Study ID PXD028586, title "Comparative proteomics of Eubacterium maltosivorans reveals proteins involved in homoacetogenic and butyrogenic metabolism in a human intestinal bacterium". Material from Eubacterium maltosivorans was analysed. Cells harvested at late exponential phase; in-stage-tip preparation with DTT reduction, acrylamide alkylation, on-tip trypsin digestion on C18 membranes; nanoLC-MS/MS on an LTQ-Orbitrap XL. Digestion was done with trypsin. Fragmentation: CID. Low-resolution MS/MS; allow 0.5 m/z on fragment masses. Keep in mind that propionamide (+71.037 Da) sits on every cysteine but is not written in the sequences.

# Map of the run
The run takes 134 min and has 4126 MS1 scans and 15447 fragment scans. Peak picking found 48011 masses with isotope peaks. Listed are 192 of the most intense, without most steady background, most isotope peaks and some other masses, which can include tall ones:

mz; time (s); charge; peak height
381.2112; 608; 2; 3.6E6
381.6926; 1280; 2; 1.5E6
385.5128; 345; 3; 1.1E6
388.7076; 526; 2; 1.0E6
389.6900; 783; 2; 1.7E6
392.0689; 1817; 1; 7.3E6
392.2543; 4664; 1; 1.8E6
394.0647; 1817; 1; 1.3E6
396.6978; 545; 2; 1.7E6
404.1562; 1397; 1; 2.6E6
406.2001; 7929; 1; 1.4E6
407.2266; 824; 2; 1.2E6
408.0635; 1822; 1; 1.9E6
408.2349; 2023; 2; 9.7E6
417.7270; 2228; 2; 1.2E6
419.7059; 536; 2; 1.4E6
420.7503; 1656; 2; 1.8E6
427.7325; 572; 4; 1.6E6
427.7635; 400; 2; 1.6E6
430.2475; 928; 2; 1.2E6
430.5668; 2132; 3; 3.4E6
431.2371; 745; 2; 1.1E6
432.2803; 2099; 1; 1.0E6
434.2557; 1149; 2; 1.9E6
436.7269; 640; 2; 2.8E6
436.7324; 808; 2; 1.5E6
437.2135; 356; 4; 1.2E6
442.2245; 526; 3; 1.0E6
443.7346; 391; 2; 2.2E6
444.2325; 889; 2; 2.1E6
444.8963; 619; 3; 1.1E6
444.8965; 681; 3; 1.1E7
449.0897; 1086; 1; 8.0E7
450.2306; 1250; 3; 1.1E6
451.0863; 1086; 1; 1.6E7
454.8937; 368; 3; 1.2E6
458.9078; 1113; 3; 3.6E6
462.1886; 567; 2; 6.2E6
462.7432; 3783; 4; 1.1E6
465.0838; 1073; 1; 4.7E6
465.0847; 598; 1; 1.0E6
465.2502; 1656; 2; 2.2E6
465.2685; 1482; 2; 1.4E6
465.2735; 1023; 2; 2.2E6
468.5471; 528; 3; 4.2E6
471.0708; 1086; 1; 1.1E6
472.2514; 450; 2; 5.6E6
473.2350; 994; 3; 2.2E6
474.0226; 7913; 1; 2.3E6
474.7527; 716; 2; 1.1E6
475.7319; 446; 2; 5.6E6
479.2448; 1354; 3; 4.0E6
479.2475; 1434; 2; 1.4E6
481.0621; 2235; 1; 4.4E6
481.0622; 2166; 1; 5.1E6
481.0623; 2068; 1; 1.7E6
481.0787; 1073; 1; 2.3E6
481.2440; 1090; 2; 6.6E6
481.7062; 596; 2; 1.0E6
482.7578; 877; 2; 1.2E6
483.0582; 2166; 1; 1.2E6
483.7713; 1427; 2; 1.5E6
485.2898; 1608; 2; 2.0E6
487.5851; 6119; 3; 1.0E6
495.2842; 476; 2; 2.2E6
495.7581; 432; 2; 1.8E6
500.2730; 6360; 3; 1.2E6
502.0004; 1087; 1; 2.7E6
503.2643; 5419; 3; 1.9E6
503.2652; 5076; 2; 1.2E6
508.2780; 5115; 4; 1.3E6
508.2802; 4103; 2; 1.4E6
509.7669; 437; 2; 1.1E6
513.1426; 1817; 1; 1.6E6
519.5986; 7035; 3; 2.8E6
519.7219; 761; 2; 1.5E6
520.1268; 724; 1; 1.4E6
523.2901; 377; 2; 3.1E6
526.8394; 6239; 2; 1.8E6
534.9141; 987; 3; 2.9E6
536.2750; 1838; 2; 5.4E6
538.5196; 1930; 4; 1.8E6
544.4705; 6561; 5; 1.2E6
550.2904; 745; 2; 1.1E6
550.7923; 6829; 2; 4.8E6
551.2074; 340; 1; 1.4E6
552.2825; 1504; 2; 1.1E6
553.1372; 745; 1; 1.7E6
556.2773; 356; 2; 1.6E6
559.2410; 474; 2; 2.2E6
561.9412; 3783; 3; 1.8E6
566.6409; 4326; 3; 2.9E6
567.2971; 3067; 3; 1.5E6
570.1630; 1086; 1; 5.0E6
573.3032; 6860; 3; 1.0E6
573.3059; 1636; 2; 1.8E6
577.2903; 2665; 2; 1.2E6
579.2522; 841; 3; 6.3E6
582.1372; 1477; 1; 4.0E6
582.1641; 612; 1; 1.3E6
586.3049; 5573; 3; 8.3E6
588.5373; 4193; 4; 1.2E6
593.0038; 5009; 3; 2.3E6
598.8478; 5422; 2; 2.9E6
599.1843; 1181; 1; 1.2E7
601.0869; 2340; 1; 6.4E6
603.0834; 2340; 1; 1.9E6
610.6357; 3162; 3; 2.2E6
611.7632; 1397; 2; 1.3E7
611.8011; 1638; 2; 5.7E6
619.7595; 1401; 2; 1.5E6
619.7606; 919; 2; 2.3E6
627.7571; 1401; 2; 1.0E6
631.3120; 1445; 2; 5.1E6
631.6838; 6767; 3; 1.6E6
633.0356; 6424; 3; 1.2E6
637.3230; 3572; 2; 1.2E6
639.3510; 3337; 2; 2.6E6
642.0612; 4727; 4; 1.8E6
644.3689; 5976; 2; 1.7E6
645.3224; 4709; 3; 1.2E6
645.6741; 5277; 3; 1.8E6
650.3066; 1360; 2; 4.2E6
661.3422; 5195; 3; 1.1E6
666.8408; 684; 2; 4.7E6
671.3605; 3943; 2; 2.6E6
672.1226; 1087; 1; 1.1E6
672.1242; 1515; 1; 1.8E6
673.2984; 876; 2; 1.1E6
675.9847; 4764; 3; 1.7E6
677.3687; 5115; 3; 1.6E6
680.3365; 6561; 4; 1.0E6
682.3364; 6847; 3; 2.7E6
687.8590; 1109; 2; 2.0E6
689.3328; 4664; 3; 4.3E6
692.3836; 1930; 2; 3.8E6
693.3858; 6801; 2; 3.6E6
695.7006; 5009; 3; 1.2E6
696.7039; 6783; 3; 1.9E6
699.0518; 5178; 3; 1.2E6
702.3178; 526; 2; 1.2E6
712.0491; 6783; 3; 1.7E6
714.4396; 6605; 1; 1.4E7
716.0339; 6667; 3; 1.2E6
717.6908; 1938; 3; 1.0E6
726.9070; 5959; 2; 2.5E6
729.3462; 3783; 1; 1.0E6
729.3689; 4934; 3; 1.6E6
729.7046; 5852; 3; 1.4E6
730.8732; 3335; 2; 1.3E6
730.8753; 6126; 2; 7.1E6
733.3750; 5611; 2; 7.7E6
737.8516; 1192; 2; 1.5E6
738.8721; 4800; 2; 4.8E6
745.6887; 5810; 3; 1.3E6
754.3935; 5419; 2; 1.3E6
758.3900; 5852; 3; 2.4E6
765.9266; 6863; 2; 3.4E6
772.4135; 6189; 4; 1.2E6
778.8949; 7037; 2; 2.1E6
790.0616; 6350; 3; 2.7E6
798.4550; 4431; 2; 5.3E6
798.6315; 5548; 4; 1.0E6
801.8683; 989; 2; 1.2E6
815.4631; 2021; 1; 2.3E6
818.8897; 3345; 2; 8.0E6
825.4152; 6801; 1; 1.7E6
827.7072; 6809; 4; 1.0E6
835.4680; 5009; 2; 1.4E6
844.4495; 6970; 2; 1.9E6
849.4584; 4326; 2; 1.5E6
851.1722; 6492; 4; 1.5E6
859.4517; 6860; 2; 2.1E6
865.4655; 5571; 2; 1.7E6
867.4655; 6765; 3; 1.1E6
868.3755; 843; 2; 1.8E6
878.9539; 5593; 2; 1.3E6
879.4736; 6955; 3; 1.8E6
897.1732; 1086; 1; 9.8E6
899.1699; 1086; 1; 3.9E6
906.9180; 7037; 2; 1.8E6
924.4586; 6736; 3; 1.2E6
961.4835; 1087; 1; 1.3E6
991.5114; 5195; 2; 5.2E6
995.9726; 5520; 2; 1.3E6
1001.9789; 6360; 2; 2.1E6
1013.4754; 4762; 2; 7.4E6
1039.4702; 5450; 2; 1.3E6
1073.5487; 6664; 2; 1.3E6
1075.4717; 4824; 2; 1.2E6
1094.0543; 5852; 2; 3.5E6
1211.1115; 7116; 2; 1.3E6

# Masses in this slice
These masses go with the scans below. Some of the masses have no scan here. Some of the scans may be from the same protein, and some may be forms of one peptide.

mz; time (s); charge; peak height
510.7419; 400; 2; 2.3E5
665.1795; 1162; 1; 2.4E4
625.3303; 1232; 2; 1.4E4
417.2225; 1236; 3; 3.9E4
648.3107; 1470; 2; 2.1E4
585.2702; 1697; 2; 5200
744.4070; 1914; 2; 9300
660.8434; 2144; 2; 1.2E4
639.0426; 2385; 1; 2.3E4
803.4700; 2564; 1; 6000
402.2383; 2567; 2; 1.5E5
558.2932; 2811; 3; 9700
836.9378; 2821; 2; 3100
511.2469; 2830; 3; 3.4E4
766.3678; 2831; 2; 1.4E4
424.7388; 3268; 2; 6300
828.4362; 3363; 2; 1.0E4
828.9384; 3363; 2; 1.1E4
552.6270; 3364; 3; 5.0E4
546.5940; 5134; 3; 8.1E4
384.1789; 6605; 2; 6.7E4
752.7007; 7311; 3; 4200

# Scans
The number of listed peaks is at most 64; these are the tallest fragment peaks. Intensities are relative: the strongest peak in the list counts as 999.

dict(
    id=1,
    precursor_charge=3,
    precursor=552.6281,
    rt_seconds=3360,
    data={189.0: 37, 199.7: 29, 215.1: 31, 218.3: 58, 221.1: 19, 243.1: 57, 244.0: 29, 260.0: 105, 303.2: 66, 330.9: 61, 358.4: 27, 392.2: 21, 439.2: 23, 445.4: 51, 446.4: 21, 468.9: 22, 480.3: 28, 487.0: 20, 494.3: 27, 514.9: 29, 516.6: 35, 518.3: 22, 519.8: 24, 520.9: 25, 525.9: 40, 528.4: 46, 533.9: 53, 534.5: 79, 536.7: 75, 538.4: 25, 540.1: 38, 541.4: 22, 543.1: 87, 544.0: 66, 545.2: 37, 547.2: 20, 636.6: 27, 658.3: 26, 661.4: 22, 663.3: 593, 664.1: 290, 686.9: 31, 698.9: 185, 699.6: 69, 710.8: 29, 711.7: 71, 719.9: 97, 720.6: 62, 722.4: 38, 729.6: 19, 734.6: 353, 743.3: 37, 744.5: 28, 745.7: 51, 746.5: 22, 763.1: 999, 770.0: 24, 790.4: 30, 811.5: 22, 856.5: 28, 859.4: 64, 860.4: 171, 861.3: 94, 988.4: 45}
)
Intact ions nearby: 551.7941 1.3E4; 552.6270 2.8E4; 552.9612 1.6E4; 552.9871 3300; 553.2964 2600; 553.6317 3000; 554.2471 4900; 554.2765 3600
Interpretation: MGAAPSIPLKEEVDAK (0.90)
Source protein: Ribokinase (rbsK, A0A4P9CC17)
Fragment annotation: 663.3: y12++ | 698.9: y13++ | 734.6: y14++ | 763.1: y15++ | 189.0: b2 | 260.0: b3 | 719.9: b14++ | 543.1: y5-H2O

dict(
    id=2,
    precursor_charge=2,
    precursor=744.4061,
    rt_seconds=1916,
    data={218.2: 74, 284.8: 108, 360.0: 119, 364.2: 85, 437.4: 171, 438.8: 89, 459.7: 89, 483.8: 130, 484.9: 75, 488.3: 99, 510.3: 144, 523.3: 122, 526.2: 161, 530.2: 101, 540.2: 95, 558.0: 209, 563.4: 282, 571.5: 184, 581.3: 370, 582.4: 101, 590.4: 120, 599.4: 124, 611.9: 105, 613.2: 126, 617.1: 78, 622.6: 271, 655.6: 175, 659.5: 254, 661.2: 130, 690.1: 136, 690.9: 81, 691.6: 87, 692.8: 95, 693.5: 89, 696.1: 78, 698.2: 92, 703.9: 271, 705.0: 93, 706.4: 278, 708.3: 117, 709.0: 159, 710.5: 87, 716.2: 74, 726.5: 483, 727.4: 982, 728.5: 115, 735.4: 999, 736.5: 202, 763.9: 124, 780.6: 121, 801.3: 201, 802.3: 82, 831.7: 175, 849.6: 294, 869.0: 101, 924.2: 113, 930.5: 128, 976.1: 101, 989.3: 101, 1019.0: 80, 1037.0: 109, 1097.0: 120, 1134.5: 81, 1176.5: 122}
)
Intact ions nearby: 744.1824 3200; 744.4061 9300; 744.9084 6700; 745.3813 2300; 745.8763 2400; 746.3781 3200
Interpretation: unidentified

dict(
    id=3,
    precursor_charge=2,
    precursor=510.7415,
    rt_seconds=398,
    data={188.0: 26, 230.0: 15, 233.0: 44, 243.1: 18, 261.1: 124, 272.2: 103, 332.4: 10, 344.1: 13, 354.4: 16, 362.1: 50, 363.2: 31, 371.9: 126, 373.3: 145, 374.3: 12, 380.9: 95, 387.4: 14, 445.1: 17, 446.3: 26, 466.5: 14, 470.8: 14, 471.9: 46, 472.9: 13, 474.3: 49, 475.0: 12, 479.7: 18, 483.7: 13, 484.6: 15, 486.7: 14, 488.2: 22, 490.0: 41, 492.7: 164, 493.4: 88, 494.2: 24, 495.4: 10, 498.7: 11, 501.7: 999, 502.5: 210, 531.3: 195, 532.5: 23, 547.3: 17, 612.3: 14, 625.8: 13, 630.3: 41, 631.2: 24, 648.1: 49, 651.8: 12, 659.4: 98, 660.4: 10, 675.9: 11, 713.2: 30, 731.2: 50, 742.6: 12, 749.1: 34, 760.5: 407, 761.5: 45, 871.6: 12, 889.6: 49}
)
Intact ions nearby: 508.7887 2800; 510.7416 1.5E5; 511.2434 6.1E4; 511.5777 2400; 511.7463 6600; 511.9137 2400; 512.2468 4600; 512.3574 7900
Interpretation: METQGTTPR (0.99)
Source protein: F420-0--gamma-glutamyl ligase (CPZ25_014075, A0A4P9CC25)
Fragment annotation: 272.2: y2 | 373.3: y3 | 474.3: y4 | 531.3: y5 | 659.4: y6 | 760.5: y7 | 380.9: y7++ | 889.6: y8 | 261.1: b2 | 362.1: b3 | 490.0: b4 | 648.1: b6 | 371.9: y7-H2O++ | 630.3: b6-H2O | 731.2: b7-H2O | 233.0: a2 | 501.7: parent-H2O++ | 374.3: y3 iso1 | 660.4: y6 iso1 | 761.5: y7 iso1

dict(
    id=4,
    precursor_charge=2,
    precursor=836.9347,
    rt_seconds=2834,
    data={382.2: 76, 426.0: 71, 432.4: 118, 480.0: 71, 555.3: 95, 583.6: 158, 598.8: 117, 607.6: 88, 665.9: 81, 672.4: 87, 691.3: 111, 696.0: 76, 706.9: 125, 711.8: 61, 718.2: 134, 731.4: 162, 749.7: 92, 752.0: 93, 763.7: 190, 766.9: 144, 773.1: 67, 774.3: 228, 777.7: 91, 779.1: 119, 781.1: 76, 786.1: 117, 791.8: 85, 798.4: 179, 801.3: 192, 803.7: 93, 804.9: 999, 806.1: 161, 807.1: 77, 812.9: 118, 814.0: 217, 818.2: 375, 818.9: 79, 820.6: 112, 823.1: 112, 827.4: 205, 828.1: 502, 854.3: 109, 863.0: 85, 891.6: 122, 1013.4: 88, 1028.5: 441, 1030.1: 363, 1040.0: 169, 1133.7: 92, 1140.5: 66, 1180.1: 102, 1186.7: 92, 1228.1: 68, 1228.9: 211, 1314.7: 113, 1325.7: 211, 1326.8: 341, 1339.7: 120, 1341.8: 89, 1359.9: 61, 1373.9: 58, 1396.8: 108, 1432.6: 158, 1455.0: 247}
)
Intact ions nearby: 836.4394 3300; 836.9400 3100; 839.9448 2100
Interpretation: M[Oxidation]GAAPSIPLKEEVDAK at M+1 (0.99)
Source protein: Ribokinase (rbsK, A0A4P9CC17)
Fragment annotation: 432.4: y4 | 818.2: y7 | 1028.5: y9 | 1228.9: y11 | 1325.7: y12 | 1396.8: y13 | 854.3: b9 | 1339.7: b13 | 672.4: y6-H2O | 426.0: b5-H2O | 827.4: parent-H2O++

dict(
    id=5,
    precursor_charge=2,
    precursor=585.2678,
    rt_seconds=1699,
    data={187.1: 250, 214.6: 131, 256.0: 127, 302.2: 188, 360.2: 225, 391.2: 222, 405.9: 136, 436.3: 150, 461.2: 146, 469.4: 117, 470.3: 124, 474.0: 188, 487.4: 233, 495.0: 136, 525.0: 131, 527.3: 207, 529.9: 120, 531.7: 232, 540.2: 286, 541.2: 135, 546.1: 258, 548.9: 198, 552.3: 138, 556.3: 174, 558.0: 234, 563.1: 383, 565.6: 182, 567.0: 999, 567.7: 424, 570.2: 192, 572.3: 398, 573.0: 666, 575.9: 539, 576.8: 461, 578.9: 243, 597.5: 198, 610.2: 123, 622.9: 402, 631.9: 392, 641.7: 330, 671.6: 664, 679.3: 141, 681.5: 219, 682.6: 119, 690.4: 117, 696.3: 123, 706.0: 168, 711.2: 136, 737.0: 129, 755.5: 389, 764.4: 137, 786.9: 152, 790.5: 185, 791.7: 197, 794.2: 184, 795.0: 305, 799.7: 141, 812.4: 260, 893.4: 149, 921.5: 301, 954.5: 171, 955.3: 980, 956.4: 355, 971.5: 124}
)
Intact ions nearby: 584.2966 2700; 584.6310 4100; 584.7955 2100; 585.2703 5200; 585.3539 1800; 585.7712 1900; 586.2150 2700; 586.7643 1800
Interpretation: DVSINYSDEK (0.95)
Source protein: Aminopeptidase (CPZ25_020155, A0A4P9CCT0)
Fragment annotation: 391.2: y3 | 641.7: y5 | 755.5: y6 | 955.3: y8 | 302.2: b3 | 187.1: a2 | 956.4: y8 iso1

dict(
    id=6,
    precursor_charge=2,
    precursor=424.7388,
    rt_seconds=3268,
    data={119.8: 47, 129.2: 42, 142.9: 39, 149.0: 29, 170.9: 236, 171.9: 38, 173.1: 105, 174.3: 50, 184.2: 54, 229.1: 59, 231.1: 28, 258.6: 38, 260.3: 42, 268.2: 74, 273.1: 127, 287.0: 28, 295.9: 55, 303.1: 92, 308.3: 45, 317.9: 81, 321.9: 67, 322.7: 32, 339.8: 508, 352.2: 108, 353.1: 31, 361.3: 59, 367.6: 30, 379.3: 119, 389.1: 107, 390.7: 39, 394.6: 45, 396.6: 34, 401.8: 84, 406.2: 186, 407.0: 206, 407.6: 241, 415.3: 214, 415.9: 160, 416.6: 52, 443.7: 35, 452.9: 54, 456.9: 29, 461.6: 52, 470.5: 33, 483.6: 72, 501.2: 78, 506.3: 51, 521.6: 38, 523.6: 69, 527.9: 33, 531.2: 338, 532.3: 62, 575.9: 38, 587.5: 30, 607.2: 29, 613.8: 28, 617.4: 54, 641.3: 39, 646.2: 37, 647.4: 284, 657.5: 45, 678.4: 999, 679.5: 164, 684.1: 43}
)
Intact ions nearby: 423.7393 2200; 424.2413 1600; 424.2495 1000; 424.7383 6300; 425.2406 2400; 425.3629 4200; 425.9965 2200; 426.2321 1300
Interpretation: AVFPLCK (0.95)
Source protein: Methyltetrahydrofolate cobalamin methyltransferase (CPZ25_011950, A0A4P9C8U9)
Fragment annotation: 531.2: y4 | 678.4: y5 | 339.8: y5++ | 389.1: y6++ | 170.9: b2 | 317.9: b3 | 415.3: b4 | 303.1: y2-H2O | 142.9: a2 | 532.3: y4 iso1 | 679.5: y5 iso1

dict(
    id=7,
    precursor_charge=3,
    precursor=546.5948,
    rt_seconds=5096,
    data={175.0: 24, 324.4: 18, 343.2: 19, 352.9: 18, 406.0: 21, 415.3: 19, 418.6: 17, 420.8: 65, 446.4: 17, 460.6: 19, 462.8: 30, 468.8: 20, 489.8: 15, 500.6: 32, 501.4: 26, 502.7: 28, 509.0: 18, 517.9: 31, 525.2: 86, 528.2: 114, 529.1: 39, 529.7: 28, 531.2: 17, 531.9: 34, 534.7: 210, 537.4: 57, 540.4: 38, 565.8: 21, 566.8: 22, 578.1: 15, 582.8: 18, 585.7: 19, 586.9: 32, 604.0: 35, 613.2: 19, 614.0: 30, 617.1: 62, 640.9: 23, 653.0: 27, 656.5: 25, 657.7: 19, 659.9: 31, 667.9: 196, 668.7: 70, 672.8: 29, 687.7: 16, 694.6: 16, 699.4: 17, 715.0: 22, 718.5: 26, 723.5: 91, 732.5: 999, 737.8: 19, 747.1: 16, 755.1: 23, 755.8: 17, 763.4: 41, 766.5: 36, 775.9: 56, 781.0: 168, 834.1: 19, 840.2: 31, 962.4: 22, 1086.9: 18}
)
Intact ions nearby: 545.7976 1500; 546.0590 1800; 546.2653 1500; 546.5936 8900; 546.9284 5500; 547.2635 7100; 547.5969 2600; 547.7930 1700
Interpretation: SSETFFVTDFSKDK (0.99)
Source protein: Flavodoxin (CPZ25_006100, A0A4P9C694)
Fragment annotation: 420.8: y7++ | 667.9: y11++ | 732.5: y12++ | 775.9: y13++ | 175.0: b2 | 534.7: y9-H2O++ | 723.5: y12-H2O++

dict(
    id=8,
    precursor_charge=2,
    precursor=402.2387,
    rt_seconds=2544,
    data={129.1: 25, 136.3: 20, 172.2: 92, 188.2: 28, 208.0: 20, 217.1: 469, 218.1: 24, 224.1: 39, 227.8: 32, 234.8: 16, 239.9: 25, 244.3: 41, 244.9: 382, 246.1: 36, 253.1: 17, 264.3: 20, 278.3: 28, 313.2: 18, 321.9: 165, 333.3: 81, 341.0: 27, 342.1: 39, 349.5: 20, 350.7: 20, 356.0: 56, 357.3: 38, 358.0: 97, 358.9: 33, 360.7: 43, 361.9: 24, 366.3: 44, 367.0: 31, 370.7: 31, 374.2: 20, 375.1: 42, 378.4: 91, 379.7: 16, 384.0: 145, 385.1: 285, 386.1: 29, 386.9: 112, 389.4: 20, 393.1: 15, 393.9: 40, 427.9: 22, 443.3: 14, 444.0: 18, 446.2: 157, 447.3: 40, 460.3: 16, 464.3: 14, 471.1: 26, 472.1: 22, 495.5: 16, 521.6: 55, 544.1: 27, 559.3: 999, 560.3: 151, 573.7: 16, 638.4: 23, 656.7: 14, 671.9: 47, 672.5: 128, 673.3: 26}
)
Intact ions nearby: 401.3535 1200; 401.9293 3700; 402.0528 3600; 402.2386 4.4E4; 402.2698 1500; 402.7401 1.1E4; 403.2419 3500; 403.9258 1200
Interpretation: MIIIGEK (0.85)
Source protein: Methyltetrahydrofolate cobalamin methyltransferase (CPZ25_011950, A0A4P9C8U9)
Fragment annotation: 333.3: y3 | 446.2: y4 | 559.3: y5 | 672.5: y6 | 244.9: b2 | 358.0: b3 | 129.1: y1-H2O | 217.1: a2 | 358.9: b3 iso1 | 447.3: y4 iso1 | 560.3: y5 iso1

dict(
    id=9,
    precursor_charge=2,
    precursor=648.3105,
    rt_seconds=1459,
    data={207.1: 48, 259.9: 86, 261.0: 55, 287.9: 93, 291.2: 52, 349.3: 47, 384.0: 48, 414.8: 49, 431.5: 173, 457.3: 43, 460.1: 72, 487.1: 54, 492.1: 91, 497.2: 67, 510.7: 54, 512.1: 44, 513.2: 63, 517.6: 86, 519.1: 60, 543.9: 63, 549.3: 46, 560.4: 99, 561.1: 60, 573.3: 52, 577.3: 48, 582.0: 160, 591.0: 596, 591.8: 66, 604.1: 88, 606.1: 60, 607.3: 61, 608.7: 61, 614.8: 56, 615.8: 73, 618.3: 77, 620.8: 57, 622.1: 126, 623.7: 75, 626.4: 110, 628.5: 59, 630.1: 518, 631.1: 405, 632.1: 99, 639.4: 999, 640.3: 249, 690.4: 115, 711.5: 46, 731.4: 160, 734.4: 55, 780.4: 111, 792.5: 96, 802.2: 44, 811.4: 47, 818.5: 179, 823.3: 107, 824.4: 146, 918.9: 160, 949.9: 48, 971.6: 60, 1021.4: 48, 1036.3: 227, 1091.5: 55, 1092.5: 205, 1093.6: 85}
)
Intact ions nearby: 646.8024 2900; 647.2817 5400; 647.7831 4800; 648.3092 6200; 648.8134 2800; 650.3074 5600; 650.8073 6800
Interpretation: DGSSMSVDELKK (0.99)
Source protein: Aminopeptidase (CPZ25_020155, A0A4P9CCT0)
Fragment annotation: 731.4: y6 | 818.5: y7 | 1036.3: y9 | 591.0: y11++ | 259.9: b3 | 1021.4: b10 | 582.0: y11-H2O++ | 460.1: b5-H2O | 639.4: parent-H2O++

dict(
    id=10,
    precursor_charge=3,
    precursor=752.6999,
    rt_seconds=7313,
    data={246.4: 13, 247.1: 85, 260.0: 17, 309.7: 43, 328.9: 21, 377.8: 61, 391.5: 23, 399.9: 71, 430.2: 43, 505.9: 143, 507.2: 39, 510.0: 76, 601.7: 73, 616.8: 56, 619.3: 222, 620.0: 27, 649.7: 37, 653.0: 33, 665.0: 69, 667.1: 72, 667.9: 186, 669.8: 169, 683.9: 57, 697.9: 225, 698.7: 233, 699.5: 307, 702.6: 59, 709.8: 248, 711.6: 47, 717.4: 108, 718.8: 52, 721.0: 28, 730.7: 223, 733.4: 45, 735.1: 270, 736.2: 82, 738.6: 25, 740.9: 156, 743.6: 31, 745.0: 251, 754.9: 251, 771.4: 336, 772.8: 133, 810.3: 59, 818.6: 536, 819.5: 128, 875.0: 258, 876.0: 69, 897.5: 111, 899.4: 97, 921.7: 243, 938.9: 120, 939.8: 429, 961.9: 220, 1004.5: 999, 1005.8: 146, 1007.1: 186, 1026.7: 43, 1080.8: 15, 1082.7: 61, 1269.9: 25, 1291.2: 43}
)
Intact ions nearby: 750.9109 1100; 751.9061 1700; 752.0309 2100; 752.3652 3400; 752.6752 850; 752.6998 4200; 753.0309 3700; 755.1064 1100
Interpretation: DMMGAIFATDALLGN[Deamidated]DRLCR at M+1 (0.75); or DMMGAIFATDALLGNDRLCR at M+2 (0.10)
The 1 Da shift has two readings: isotope or deamidation.
Source protein: Methyltetrahydrofolate cobalamin methyltransferase (CPZ25_011950, A0A4P9C8U9)
Fragment annotation (top candidate): 309.7: y4++ | 733.4: y5 | 510.0: y8++ | 709.8: y12++ | 939.8: y17++ | 1004.5: y18++ | 247.1: b2 | 897.5: b17++ | 619.3: b6 or b12++

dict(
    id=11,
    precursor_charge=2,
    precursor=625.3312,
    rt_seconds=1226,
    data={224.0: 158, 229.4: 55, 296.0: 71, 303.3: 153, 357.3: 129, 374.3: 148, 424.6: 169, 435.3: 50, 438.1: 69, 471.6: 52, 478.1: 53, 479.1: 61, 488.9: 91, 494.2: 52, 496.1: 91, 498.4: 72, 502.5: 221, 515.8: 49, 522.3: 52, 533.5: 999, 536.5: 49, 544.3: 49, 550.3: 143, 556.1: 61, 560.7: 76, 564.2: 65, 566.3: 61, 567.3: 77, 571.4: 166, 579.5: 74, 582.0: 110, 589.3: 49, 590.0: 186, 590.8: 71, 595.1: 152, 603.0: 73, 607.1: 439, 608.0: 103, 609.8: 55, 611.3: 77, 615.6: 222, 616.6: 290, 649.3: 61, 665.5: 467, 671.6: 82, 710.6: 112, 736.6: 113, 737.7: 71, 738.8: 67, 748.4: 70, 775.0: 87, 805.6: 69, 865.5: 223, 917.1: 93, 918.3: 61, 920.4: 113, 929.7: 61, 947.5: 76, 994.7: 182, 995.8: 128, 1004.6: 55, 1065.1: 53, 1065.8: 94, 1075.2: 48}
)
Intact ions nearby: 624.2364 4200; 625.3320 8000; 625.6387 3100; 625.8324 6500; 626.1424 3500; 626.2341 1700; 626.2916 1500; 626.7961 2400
Interpretation: ALAEEAYKAGAR (0.99)
Source protein: Aminopeptidase (CPZ25_020155, A0A4P9CCT0)
Fragment annotation: 303.3: y3 | 374.3: y4 | 502.5: y5 | 665.5: y6 | 736.6: y7 | 865.5: y8 | 994.7: y9 | 1065.8: y10 | 533.5: y10++ | 590.0: y11++ | 748.4: b7 | 947.5: b9 | 1004.6: b10 | 229.4: y2-NH3 | 424.6: y8-H2O++ | 567.3: b6-H2O | 929.7: b9-H2O | 357.3: a4 or y4-NH3 | 616.6: parent-H2O++ | 995.8: y9 iso1

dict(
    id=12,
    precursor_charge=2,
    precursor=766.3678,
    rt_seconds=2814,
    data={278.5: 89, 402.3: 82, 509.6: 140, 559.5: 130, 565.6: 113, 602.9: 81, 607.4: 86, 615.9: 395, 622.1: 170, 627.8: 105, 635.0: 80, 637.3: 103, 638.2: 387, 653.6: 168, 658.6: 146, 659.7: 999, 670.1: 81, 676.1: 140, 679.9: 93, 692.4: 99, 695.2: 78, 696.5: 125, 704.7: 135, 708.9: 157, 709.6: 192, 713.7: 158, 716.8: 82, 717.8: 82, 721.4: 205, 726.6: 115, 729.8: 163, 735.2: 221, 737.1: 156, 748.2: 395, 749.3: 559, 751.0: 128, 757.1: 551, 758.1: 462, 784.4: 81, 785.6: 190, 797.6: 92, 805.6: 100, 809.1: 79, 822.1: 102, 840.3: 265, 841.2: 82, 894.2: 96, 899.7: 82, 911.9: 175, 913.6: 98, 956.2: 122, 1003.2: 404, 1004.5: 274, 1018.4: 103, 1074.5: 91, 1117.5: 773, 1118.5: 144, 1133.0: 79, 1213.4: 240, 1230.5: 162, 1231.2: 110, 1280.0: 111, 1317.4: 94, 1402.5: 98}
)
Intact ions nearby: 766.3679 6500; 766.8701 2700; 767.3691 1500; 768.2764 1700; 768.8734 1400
Interpretation: DVSINYSDEKFSK (0.99)
Source protein: Aminopeptidase (CPZ25_020155, A0A4P9CCT0)
Fragment annotation: 638.2: y5 | 840.3: y7 | 1003.2: y8 | 1117.5: y9 | 1230.5: y10 | 615.9: y10++ | 1317.4: y11 | 659.7: y11++ | 708.9: y12++ | 692.4: b6 | 894.2: b8 | 757.1: parent-H2O++ | 841.2: y7 iso1 | 1118.5: y9 iso1

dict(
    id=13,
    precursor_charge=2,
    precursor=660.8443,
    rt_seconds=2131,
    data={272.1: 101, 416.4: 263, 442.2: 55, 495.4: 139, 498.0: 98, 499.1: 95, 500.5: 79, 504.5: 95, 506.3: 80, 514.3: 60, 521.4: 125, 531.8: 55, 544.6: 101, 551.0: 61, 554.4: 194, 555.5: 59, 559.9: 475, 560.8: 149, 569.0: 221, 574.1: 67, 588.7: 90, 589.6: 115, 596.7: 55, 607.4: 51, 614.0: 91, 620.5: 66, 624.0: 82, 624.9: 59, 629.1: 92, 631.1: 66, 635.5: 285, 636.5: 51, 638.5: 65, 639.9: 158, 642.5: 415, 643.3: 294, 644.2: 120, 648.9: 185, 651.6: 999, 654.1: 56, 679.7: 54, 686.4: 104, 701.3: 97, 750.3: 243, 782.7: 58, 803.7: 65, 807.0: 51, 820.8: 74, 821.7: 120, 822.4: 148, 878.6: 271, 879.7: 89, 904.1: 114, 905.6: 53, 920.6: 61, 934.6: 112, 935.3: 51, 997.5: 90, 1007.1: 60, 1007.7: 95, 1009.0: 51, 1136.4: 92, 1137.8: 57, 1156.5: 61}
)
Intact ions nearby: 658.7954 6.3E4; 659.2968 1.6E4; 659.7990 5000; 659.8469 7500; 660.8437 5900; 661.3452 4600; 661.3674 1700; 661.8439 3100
Interpretation: AIEEKDEAFIR (0.95)
Source protein: Methyltetrahydrofolate cobalamin methyltransferase (CPZ25_011950, A0A4P9C8U9)
Fragment annotation: 506.3: y4 | 635.5: y5 | 750.3: y6 | 878.6: y7 | 1007.7: y8 | 504.5: y8++ | 1136.4: y9 | 569.0: y9++ | 686.4: b6 | 559.9: y9-H2O++ | 554.4: b5-NH3 | 651.6: parent-H2O++ | 555.5: b5-NH3 iso1 | 636.5: y5 iso1 | 879.7: y7 iso1

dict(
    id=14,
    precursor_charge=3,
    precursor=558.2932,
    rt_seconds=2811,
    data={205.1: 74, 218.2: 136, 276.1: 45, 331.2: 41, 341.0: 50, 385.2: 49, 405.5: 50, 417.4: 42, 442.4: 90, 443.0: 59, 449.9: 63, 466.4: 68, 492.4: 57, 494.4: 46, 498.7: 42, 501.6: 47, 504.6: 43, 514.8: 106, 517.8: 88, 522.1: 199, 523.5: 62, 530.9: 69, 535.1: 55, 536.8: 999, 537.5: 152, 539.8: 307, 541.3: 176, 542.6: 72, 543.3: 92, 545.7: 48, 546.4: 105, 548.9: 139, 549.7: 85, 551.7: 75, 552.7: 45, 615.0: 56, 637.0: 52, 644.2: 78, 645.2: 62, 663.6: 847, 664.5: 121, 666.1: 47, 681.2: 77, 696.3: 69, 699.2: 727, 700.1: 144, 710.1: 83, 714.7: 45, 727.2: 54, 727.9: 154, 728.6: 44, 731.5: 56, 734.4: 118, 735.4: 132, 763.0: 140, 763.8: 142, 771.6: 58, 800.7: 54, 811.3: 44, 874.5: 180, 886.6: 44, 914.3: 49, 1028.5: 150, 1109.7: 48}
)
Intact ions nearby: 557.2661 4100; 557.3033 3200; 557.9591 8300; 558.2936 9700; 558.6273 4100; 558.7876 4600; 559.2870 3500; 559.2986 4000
Interpretation: M[Oxidation]GAAPSIPLKEEVDAK at M+1 (0.99)
Source protein: Ribokinase (rbsK, A0A4P9CC17)
Fragment annotation: 218.2: y2 | 1028.5: y9 | 514.8: y9++ | 615.0: y11++ | 663.6: y12++ | 699.2: y13++ | 734.4: y14++ | 763.0: y15++ | 205.1: b2 | 276.1: b3 | 644.2: b7 | 727.9: b14++ | 763.8: b15++ | 543.3: y5-H2O

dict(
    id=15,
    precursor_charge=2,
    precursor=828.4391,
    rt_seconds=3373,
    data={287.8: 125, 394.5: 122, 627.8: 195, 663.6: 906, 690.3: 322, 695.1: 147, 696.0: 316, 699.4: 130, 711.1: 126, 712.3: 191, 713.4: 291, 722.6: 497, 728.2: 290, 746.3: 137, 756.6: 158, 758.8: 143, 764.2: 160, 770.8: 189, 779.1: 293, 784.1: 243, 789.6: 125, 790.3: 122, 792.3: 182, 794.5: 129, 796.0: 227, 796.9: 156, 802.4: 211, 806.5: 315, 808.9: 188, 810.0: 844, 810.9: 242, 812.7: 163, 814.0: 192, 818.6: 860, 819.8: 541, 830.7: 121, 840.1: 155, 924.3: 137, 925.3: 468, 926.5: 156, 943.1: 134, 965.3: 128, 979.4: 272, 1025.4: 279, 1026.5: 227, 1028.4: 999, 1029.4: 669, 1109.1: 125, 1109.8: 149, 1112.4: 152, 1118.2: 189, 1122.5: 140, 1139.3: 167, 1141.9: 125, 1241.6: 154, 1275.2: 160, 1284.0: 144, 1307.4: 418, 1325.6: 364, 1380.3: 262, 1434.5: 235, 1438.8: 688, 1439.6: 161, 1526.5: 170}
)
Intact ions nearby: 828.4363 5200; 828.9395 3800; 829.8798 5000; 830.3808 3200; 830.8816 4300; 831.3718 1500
Interpretation: MGAAPSIPLKEEVDAK (0.90)
Source protein: Ribokinase (rbsK, A0A4P9CC17)
Fragment annotation: 690.3: y6 | 1028.4: y9 | 1325.6: y12 | 663.6: y12++ | 1438.8: b14 | 1029.4: y9 iso1 | 1439.6: b14 iso1

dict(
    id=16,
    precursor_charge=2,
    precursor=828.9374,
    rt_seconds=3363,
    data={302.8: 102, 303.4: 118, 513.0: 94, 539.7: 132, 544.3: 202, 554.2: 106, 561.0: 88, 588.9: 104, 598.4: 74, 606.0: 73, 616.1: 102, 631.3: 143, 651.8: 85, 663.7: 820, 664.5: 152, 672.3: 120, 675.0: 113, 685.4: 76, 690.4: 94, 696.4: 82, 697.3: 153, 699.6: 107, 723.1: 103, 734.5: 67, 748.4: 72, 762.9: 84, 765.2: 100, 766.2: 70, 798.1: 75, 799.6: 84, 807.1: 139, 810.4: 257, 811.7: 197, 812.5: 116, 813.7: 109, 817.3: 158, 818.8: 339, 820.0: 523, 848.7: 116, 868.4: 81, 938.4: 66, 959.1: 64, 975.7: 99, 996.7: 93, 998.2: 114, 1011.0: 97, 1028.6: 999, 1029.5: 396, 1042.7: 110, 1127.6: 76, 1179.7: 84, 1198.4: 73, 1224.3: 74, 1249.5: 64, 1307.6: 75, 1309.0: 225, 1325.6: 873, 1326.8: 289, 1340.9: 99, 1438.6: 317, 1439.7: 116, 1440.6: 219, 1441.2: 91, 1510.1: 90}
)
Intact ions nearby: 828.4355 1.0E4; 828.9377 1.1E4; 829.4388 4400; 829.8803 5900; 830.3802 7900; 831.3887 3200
Interpretation: MGAAPSIPLKEEVDAK at M+1 (0.99)
Source protein: Ribokinase (rbsK, A0A4P9CC17)
Fragment annotation: 561.0: y5 | 690.4: y6 | 1028.6: y9 | 1325.6: y12 | 663.7: y12++ | 734.5: y14++ | 762.9: y15++ | 1224.3: b12 | 1438.6: b14 | 544.3: y5-NH3 | 672.3: y6-H2O | 606.0: y11-H2O++ | 1307.6: y12-H2O | 938.4: a10 | 1029.5: y9 iso1 | 1439.7: b14 iso1

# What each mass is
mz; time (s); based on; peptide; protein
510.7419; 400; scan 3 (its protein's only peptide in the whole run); METQGTTPR; F420-0--gamma-glutamyl ligase (A0A4P9CC25) (rests on one peptide)
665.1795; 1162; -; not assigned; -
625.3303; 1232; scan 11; ALAEEAYKAGAR; Aminopeptidase (A0A4P9CCT0)
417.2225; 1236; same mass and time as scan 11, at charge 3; ALAEEAYKAGAR; Aminopeptidase (A0A4P9CCT0)
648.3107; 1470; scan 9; DGSSMSVDELKK; Aminopeptidase (A0A4P9CCT0)
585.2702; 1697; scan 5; DVSINYSDEK; Aminopeptidase (A0A4P9CCT0)
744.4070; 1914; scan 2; not assigned; -
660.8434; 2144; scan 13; AIEEKDEAFIR; Methyltetrahydrofolate cobalamin methyltransferase (A0A4P9C8U9)
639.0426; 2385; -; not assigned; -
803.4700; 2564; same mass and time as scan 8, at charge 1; MIIIGEK; Methyltetrahydrofolate cobalamin methyltransferase (A0A4P9C8U9)
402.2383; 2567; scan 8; MIIIGEK; Methyltetrahydrofolate cobalamin methyltransferase (A0A4P9C8U9)
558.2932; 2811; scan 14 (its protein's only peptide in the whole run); M[Oxidation]GAAPSIPLKEEVDAK at M+1; rbsK (rests on one peptide)
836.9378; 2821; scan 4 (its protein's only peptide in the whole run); M[Oxidation]GAAPSIPLKEEVDAK at M+1; rbsK (rests on one peptide)
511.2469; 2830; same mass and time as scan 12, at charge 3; DVSINYSDEKFSK; Aminopeptidase (A0A4P9CCT0)
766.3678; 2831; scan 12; DVSINYSDEKFSK; Aminopeptidase (A0A4P9CCT0)
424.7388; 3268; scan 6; AVFPLCK; Methyltetrahydrofolate cobalamin methyltransferase (A0A4P9C8U9)
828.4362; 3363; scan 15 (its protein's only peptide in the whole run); MGAAPSIPLKEEVDAK; rbsK (rests on one peptide)
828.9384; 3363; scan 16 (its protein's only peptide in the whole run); MGAAPSIPLKEEVDAK at M+1; rbsK (rests on one peptide)
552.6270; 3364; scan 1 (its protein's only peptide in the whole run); MGAAPSIPLKEEVDAK; rbsK (rests on one peptide)
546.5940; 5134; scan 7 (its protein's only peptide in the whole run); SSETFFVTDFSKDK; Flavodoxin (A0A4P9C694) (rests on one peptide)
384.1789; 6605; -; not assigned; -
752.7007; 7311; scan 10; DMMGAIFATDALLGN[Deamidated]DRLCR at M+1 (uncertain); Methyltetrahydrofolate cobalamin methyltransferase (A0A4P9C8U9)

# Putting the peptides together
- Scans 5, 9, 11 and 12: 4 peptides of Aminopeptidase (CPZ25_020155, A0A4P9CCT0). These scans cover residues 40-64 and 357-368 of its 409 residues.
- Scans 6, 8, 10 and 13: 4 peptides of Methyltetrahydrofolate cobalamin methyltransferase (CPZ25_011950, A0A4P9C8U9). These scans cover residues 1-7, 18-28, 84-90 and 235-254 of its 271 residues.